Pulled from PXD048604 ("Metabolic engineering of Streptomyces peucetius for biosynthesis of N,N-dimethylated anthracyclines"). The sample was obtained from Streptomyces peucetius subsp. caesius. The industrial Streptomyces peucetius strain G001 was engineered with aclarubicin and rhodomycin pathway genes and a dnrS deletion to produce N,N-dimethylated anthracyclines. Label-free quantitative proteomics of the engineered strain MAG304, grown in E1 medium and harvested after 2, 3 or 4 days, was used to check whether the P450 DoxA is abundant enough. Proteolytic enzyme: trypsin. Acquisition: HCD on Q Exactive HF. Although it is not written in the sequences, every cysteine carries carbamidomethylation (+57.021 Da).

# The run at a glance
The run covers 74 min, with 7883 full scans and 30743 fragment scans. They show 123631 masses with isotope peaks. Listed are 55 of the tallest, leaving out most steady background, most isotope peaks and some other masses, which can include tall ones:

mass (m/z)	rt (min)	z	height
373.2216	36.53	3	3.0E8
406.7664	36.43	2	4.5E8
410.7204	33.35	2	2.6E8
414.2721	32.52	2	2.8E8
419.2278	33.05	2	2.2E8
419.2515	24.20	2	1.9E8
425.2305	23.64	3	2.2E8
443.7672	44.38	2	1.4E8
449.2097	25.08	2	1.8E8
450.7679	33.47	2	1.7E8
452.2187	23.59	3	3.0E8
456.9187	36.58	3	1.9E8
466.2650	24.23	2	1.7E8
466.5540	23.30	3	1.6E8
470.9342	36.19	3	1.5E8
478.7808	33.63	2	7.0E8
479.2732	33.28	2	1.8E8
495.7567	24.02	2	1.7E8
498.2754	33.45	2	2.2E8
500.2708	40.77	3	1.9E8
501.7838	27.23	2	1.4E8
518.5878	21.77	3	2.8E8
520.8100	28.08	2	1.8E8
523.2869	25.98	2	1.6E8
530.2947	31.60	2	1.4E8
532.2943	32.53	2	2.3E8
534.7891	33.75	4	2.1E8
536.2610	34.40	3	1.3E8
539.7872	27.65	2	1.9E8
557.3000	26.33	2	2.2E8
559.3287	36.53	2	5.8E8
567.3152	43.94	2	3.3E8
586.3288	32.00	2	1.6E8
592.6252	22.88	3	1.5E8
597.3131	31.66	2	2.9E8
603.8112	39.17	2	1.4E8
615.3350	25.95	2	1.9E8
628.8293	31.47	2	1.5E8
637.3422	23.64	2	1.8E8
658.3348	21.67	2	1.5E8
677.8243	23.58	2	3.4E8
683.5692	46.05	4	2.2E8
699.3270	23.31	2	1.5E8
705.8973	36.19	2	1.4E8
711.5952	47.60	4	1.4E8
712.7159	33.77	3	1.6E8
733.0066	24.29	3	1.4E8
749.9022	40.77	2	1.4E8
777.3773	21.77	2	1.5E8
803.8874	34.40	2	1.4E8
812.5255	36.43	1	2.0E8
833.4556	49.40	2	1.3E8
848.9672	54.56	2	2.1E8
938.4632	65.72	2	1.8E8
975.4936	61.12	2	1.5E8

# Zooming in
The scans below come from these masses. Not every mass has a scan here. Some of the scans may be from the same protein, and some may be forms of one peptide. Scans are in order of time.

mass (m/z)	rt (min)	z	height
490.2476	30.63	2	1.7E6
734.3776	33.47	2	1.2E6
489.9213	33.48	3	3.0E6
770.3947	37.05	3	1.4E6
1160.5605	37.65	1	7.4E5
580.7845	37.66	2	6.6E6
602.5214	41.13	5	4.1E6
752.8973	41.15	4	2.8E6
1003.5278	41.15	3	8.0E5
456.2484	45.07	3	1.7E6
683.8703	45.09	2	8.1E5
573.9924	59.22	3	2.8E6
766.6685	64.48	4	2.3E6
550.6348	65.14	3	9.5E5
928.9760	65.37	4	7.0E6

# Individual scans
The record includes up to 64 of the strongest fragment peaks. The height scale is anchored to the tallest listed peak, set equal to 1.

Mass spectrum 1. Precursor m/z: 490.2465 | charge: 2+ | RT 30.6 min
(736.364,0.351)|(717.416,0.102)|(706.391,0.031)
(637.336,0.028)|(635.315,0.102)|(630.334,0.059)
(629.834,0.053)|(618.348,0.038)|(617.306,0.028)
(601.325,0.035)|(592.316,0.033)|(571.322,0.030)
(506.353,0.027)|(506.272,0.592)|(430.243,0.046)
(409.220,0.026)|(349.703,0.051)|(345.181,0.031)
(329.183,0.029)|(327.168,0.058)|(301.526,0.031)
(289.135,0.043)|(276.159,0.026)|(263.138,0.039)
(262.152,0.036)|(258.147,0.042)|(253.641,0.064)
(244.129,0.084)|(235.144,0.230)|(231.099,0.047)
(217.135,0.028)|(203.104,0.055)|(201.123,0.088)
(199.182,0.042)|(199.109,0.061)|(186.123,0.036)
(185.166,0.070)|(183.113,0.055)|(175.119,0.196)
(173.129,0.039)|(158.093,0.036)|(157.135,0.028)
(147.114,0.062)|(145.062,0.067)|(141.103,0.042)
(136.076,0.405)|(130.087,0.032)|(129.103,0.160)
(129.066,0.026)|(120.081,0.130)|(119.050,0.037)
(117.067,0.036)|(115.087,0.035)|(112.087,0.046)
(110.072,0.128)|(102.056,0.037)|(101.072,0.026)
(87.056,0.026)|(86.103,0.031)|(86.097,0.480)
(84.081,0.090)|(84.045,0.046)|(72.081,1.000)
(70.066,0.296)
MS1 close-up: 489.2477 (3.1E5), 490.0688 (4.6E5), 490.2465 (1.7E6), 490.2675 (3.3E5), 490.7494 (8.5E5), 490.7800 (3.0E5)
Top candidate: SGVTEPFSR - 99%
Annotation:
175.12	y1+
262.15	y2+
409.22	y3+
506.27	y4+
253.64	y4++
635.32	y5+
736.36	y6+
145.06	b2+
244.13	b3+
345.18	b4+
158.09	y1-NH3+
617.31	y5-H2O+
327.17	b4-H2O+
117.07	a2+
173.13	internal VT-CO
183.11	internal VT-H2O
201.12	internal VT
203.10	internal TE-CO
231.10	internal TE
258.15	internal GVT
70.07	immonium P
72.08	immonium V
84.05	immonium E-H2O
102.06	immonium E
112.09	immonium R-NH3
120.08	immonium F

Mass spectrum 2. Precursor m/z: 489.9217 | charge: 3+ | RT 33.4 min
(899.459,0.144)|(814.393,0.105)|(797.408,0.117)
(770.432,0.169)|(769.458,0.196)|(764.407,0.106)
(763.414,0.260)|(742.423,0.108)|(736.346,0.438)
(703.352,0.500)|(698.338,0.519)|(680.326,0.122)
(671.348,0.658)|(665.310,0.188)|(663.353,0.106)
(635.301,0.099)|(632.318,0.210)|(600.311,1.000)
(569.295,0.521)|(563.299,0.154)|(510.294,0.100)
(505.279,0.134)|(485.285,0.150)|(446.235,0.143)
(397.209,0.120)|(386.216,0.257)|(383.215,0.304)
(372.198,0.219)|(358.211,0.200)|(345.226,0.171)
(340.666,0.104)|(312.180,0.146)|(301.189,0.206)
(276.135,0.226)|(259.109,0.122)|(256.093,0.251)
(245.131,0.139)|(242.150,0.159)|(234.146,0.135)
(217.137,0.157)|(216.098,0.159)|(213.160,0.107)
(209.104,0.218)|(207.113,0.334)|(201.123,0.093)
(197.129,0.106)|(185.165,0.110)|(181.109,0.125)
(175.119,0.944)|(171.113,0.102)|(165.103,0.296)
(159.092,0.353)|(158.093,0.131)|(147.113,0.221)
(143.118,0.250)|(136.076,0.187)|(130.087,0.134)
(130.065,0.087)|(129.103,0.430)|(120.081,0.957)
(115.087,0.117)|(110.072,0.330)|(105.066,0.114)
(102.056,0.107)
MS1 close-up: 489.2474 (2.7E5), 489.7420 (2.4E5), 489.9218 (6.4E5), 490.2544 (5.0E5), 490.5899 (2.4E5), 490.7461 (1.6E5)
Top candidate: RGTGIDAVEWAHR - 99%
Annotation:
175.12	y1+
312.18	y2+
383.22	y3+
569.30	y4+
698.34	y5+
797.41	y6+
158.09	b3++
372.20	b4+
485.29	b5+
600.31	b6+
671.35	b7+
899.46	b9+
680.33	y5-H2O+
340.67	y5-H2O++
216.10	internal GTG
102.06	immonium E
110.07	immonium H
159.09	immonium W

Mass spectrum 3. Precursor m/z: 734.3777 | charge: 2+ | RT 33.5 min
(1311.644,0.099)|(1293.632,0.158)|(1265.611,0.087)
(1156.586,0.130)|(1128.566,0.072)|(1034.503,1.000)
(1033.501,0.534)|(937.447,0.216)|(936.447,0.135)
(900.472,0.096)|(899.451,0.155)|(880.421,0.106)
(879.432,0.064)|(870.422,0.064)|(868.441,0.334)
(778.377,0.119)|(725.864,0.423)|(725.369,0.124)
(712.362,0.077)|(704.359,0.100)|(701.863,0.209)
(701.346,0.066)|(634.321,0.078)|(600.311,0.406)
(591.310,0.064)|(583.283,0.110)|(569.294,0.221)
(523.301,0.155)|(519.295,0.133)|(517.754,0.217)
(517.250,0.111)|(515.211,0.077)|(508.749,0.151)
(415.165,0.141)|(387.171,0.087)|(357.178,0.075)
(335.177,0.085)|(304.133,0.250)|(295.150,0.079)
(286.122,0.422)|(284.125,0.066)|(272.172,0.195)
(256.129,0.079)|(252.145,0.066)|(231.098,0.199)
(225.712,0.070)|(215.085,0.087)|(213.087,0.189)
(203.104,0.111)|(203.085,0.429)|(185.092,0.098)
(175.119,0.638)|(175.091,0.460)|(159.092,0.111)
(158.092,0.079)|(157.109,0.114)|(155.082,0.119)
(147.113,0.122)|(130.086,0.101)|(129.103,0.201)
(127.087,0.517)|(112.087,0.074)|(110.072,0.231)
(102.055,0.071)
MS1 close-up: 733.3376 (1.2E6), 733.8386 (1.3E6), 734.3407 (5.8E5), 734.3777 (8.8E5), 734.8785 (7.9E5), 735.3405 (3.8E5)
Same neutral mass as scan 2, in a different charge state and at about the same time. The peaks in common include that scan's b6+, b9+, y1+ and y4+.
Top candidate: RGTGIDAVEWAHR - 90%
Annotation:
175.12	y1+
569.29	y4+
868.44	y7+
1311.64	y12+
600.31	b6+
899.45	b9+
1293.63	b12+
157.11	y1-H2O+
158.09	y1-NH3+
295.15	y2-NH3+
583.28	b6-NH3+
725.37	prec-H2O++
725.86	prec-NH3++
357.18	internal GIDA
102.06	immonium E
110.07	immonium H
112.09	immonium R-NH3
159.09	immonium W

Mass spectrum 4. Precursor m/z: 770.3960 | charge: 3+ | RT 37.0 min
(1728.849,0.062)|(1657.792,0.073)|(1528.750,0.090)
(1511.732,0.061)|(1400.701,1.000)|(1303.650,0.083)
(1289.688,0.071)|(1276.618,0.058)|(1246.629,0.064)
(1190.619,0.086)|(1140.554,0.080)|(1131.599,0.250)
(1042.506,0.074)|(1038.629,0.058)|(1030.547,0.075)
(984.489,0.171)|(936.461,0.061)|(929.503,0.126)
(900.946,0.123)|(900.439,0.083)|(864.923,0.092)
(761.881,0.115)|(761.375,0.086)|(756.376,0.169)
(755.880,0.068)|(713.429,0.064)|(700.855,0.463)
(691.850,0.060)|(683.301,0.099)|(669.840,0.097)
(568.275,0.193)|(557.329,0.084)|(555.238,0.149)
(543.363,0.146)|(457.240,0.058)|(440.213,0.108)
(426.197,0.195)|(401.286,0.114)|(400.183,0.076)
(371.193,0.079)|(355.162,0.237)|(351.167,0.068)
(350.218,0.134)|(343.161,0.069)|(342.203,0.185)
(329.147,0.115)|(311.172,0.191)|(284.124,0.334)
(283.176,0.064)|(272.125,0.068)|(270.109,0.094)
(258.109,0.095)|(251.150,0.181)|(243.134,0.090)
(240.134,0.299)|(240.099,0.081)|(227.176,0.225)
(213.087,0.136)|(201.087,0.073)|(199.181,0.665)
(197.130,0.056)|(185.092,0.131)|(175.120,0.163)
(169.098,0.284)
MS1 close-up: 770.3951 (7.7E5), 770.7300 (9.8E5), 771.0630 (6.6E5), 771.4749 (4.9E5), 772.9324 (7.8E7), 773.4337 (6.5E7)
Top candidate: ILDPAAAEQPGDTTSERPAKEL - 99%
Annotation:
557.33	y5+
713.43	y6+
929.50	y8+
1030.55	y9+
1131.60	y10+
1246.63	y11+
1303.65	y12+
1400.70	y13+
700.86	y13++
1528.75	y14+
1657.79	y15+
1728.85	y16+
864.92	y16++
900.44	y17++
984.49	y19++
227.18	b2+
342.20	b3+
243.13	y2-H2O+
691.85	y13-H2O++
1511.73	y14-NH3+
755.88	y14-H2O++
756.38	y14-NH3++
199.18	a2+
169.10	internal PA
185.09	internal DP-CO
201.09	internal AE
213.09	internal DP
240.10	internal EQ-H2O
240.13	internal PAA
258.11	internal EQ
270.11	internal PGD
272.13	internal AAE
284.12	internal DPA
311.17	internal PAAA
329.15	internal AEQ
343.16	internal AAAE
355.16	internal EQP
400.18	internal AAEQ
426.20	internal AEQP
440.21	internal PAAAE
568.28	internal PAAAEQ
900.95	y17++ iso1

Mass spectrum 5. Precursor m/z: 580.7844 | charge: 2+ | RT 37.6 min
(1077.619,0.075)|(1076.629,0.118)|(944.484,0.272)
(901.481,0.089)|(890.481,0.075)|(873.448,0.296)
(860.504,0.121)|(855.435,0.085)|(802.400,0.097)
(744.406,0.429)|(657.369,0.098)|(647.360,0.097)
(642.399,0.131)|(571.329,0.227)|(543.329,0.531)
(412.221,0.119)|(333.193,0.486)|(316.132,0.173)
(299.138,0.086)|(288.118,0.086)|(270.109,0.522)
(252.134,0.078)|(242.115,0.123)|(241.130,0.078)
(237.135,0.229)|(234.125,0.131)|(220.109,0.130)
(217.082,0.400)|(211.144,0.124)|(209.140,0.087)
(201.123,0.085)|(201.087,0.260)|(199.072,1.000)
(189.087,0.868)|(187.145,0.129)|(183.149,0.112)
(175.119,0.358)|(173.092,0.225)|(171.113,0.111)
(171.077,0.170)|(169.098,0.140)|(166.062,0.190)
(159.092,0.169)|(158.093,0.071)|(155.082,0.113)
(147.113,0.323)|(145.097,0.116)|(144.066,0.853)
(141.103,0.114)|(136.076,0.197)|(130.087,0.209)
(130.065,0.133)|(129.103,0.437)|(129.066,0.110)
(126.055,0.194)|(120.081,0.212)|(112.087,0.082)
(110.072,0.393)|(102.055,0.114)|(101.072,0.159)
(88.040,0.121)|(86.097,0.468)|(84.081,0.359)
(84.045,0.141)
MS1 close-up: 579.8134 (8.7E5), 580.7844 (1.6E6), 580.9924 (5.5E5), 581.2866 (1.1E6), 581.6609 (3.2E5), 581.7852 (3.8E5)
Top candidate: DTAESNPLWK - 99%
Annotation:
147.11	y1+
333.19	y2+
543.33	y4+
657.37	y5+
744.41	y6+
873.45	y7+
944.48	y8+
217.08	b2+
288.12	b3+
129.10	y1-H2O+
130.09	y1-NH3+
855.44	y7-H2O+
199.07	b2-H2O+
270.11	b3-H2O+
88.04	a1+
189.09	a2+
145.10	internal TA-CO
155.08	internal TA-H2O
173.09	internal TA
183.15	internal PL-CO
201.09	internal AE
211.14	internal PL
299.14	internal SNP
412.22	internal SNPL
84.05	immonium E-H2O
84.08	immonium K-NH3
86.10	immonium L/I
102.06	immonium E
159.09	immonium W

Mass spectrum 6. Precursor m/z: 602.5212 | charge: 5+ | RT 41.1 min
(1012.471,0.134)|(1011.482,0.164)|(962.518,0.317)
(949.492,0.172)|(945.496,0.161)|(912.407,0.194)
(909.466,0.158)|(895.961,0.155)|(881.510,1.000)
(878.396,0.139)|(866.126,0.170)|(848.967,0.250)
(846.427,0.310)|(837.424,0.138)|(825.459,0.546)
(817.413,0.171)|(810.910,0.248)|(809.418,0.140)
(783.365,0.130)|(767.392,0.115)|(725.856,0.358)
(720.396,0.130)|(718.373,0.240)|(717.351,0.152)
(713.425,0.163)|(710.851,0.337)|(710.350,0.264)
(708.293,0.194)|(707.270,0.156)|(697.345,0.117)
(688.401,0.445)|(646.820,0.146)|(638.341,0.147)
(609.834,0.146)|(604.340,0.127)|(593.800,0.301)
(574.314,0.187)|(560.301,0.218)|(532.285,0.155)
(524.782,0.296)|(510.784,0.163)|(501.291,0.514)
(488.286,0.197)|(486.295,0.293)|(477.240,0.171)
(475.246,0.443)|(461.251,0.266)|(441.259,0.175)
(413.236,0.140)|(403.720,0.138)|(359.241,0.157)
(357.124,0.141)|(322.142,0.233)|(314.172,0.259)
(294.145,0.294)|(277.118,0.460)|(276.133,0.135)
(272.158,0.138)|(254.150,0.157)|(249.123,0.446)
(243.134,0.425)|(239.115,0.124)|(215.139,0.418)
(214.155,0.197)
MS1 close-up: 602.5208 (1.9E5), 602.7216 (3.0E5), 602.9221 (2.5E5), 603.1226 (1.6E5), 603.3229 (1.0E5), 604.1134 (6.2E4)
Top candidate: AVLEAVGDRAHVVAGIGTNDTHHSIELAR - 99%
Annotation:
359.24	y3+
488.29	y4+
688.40	y6+
825.46	y7+
962.52	y8+
532.29	y9++
646.82	y11++
697.35	y12++
725.86	y13++
810.91	y15++
846.43	y16++
895.96	y17++
945.50	y18++
809.42	y23+++
413.24	b4+
560.30	b11++
609.83	b12++
837.42	y16-H2O++
254.15	internal IGT-H2O
272.16	internal IGT
314.17	internal LEA

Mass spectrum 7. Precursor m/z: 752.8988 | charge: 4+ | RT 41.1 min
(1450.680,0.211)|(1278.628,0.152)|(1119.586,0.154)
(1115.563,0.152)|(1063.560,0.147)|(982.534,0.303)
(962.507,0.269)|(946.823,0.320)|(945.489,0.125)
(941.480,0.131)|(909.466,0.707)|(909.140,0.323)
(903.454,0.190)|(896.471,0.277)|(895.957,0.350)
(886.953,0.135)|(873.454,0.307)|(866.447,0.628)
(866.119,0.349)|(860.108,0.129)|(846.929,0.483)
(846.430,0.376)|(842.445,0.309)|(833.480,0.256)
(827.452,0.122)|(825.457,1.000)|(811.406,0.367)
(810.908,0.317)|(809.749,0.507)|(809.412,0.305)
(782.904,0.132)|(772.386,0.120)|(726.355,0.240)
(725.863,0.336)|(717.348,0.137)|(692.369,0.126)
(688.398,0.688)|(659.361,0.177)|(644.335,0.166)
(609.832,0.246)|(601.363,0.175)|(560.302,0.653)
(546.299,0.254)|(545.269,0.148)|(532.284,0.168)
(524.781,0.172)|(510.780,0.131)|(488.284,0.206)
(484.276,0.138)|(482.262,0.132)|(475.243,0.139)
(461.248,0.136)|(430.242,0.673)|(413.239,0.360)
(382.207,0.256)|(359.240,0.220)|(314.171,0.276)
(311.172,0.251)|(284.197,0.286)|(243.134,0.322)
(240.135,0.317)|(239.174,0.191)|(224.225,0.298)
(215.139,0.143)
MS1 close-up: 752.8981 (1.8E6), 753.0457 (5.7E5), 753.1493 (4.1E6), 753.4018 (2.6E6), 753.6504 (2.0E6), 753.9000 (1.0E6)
Same neutral mass as scan 6, in a different charge state and at about the same time. Recurring here: that scan's y8+, y9++, y13++, y15++, y16++, y17++, y18++ and y23+++.
Top candidate: AVLEAVGDRAHVVAGIGTNDTHHSIELAR - 99%
Annotation:
359.24	y3+
488.28	y4+
601.36	y5+
688.40	y6+
825.46	y7+
962.51	y8+
1063.56	y9+
532.28	y9++
1450.68	y13+
725.86	y13++
810.91	y15++
846.43	y16++
895.96	y17++
945.49	y18++
809.41	y23+++
842.45	y24+++
866.12	y25+++
909.14	y26+++
946.82	y27+++
284.20	b3+
413.24	b4+
484.28	b5+
982.53	b10+
1119.59	b11+
560.30	b11++
609.83	b12++
659.36	b13++
717.35	y13-NH3++
886.95	y17-H2O++
215.14	internal LE-CO
243.13	internal LE
314.17	internal LEA
475.24	internal HHSI
809.75	y23+++ iso1
811.41	y15++ iso1
846.93	y16++ iso1
866.45	y25+++ iso1

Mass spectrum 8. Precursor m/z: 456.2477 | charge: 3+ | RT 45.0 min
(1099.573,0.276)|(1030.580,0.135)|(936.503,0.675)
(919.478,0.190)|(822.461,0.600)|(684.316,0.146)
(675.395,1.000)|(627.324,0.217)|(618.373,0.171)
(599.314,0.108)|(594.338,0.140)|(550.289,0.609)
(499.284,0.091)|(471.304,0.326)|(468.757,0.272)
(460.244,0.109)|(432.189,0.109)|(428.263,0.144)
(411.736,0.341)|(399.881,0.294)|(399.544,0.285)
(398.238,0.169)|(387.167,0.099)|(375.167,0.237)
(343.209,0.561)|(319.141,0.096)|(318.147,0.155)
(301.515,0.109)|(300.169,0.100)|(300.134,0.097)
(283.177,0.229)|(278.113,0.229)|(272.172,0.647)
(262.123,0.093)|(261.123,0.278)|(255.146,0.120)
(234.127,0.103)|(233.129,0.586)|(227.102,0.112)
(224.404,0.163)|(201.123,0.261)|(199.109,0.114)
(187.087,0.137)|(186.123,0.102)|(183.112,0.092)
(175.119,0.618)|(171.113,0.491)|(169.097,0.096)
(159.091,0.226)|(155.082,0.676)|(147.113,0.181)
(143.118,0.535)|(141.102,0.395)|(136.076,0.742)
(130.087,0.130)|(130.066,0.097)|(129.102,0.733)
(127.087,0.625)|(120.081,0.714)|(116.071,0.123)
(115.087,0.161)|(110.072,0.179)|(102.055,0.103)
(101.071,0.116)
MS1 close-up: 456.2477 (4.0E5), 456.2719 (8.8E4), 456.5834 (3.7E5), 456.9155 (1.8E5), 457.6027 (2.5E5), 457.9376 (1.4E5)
Top candidate: IGPYNFGFKAPR - 99%
Annotation:
175.12	y1+
272.17	y2+
343.21	y3+
471.30	y4+
618.37	y5+
675.40	y6+
822.46	y7+
411.74	y7++
936.50	y8+
468.76	y8++
1099.57	y9+
550.29	y9++
399.54	y10+++
627.32	y11++
171.11	b2+
255.15	y2-NH3+
919.48	y8-NH3+
460.24	y8-NH3++
143.12	a2+
127.09	internal GP-CO
141.10	internal AP-CO
155.08	internal GP
169.10	internal AP
233.13	internal PY-CO
261.12	internal PY
278.11	internal YN
318.15	internal GPY
319.14	internal NFG
375.17	internal PYN
432.19	internal GPYN
120.08	immonium F
136.08	immonium Y
399.88	y10+++ iso1

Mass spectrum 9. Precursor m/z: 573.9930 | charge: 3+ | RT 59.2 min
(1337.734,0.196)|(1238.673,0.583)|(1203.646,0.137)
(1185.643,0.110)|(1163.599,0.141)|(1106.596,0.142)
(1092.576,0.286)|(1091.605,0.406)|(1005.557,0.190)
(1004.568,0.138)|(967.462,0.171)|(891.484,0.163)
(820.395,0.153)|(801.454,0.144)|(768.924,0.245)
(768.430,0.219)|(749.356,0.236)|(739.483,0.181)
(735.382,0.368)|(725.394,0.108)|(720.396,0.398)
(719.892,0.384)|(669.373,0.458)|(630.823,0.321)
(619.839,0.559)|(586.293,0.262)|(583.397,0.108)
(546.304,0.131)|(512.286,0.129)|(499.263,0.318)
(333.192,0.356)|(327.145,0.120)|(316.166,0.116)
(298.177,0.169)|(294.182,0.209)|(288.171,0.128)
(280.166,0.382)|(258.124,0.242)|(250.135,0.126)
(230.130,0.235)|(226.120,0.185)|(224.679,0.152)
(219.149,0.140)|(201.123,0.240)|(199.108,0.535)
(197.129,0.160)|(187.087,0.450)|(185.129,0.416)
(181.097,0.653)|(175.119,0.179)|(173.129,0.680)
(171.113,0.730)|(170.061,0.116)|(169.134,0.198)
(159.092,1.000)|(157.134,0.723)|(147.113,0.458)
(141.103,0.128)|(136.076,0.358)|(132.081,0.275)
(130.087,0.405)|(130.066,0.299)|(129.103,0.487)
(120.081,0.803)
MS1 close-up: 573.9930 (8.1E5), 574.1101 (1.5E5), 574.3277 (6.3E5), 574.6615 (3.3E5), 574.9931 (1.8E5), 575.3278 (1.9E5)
Top candidate: IAPTVFSLRPGFTWK - 70%; or IAPTVFSIRPGFTWK - 25%
These differ only by I and L, which have the same mass.
Annotation (best match):
147.11	y1+
333.19	y2+
735.38	y6+
891.48	y7+
1004.57	y8+
1091.61	y9+
546.30	y9++
1238.67	y10+
619.84	y10++
1337.73	y11+
669.37	y11++
719.89	y12++
768.43	y13++
185.13	b2+
129.10	y1-H2O+
130.09	y1-NH3+
316.17	y2-NH3+
157.13	a2+
171.11	internal PT-CO
173.13	internal TV-CO
181.10	internal PT-H2O
199.11	internal PT
201.12	internal TV
280.17	internal PTV-H2O
298.18	internal PTV
120.08	immonium F
159.09	immonium W
720.40	y12++ iso1

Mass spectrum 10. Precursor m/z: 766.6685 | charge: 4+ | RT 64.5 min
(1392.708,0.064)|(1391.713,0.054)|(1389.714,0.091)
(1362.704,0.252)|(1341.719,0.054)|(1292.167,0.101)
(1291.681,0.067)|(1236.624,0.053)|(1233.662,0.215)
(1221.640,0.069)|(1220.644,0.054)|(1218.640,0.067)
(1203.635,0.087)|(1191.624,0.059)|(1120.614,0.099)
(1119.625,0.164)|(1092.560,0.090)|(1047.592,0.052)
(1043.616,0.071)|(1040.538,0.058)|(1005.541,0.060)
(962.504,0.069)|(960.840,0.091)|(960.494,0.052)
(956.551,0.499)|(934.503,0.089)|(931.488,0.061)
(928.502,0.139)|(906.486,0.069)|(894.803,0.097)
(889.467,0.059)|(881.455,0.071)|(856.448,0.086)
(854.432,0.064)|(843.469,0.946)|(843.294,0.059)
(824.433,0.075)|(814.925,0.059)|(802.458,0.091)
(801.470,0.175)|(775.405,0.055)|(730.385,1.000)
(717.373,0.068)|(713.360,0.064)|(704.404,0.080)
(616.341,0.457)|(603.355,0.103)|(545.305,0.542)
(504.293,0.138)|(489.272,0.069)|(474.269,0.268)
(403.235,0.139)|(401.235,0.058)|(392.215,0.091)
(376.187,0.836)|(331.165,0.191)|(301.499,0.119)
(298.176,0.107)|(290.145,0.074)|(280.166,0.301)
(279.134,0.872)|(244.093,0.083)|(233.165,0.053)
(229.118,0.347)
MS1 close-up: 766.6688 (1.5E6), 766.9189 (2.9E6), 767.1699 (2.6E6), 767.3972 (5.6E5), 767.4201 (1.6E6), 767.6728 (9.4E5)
Top candidate: IAPTVFSLRPGFTWKENYLLNAAALDR - 70%; or IAPTVFSIRPGFTWKENYLLNAAALDR - 25%
These differ only by I and L, which have the same mass.
Annotation (best match):
290.15	y2+
403.24	y3+
474.27	y4+
545.31	y5+
616.34	y6+
730.39	y7+
843.47	y8+
956.55	y9+
1119.63	y10+
1233.66	y11+
1362.70	y12+
889.47	y15++
1291.68	y22++
713.36	y7-NH3+
229.12	internal LD
244.09	internal EN
280.17	internal PTV-H2O
298.18	internal PTV
504.29	internal FSLR
717.37	internal PGFTWK

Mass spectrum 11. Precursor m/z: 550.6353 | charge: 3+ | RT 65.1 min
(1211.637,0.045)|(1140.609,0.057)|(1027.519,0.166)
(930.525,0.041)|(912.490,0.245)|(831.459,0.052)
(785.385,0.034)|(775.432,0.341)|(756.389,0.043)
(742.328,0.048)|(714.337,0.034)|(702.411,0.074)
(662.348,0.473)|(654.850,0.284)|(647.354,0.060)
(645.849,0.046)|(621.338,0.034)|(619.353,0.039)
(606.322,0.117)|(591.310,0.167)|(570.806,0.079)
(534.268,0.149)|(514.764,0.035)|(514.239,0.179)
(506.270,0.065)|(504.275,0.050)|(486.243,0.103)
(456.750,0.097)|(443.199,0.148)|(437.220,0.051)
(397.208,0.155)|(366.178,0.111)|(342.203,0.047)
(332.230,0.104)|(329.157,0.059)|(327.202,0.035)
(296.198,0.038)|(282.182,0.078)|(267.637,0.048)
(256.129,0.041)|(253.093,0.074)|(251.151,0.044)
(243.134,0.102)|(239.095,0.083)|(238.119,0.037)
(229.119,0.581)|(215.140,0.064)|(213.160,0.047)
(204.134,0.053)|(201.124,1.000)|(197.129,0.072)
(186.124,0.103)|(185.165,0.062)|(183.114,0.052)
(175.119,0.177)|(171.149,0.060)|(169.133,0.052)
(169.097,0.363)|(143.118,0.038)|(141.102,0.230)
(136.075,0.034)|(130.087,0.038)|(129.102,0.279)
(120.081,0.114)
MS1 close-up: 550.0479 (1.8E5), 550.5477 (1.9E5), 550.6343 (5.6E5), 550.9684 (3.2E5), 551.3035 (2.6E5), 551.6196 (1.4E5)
Top candidate: DLIPALDHLASSLER - 99%
Annotation:
175.12	y1+
504.28	y4+
591.31	y5+
662.35	y6+
775.43	y7+
912.49	y8+
456.75	y8++
1027.52	y9+
1140.61	y10+
570.81	y10++
1211.64	y11+
606.32	y11++
654.85	y12++
229.12	b2+
342.20	b3+
645.85	y12-H2O++
201.12	a2+
141.10	internal PA-CO
169.10	internal PA
215.14	internal LE-CO
243.13	internal LE
251.15	internal HL
253.09	internal DH
282.18	internal IPA
366.18	internal LDH
397.21	internal PALD
534.27	internal PALDH
647.35	internal PALDHL

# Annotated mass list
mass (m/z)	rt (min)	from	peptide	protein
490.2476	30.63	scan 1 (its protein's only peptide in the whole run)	SGVTEPFSR	nrdR (rests on one peptide)
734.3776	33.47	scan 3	RGTGIDAVEWAHR	-
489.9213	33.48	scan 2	RGTGIDAVEWAHR	-
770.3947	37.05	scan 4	ILDPAAAEQPGDTTSERPAKEL	-
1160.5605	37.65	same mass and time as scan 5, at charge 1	DTAESNPLWK	Iron-siderophore ABC transporter substrate-binding protein (A0ABY6I4B6)
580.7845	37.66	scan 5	DTAESNPLWK	Iron-siderophore ABC transporter substrate-binding protein (A0ABY6I4B6)
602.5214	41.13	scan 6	AVLEAVGDRAHVVAGIGTNDTHHSIELAR	-
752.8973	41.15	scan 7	AVLEAVGDRAHVVAGIGTNDTHHSIELAR	-
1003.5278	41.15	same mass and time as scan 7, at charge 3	AVLEAVGDRAHVVAGIGTNDTHHSIELAR	-
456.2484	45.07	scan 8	IGPYNFGFKAPR	-
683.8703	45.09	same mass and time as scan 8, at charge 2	IGPYNFGFKAPR	-
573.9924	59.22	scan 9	IAPTVFSLRPGFTWK (I or L uncertain)	Iron-siderophore ABC transporter substrate-binding protein (A0ABY6I4B6)
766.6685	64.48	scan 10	IAPTVFSLRPGFTWKENYLLNAAALDR (I or L uncertain)	Iron-siderophore ABC transporter substrate-binding protein (A0ABY6I4B6)
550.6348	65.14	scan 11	DLIPALDHLASSLER	-
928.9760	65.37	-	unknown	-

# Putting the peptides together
- Scans 5, 9 and 10: 3 peptides of Iron-siderophore ABC transporter substrate-binding protein (OGH68_10130, A0ABY6I4B6). These scans cover residues 171-197 and 296-305 of its 345 residues.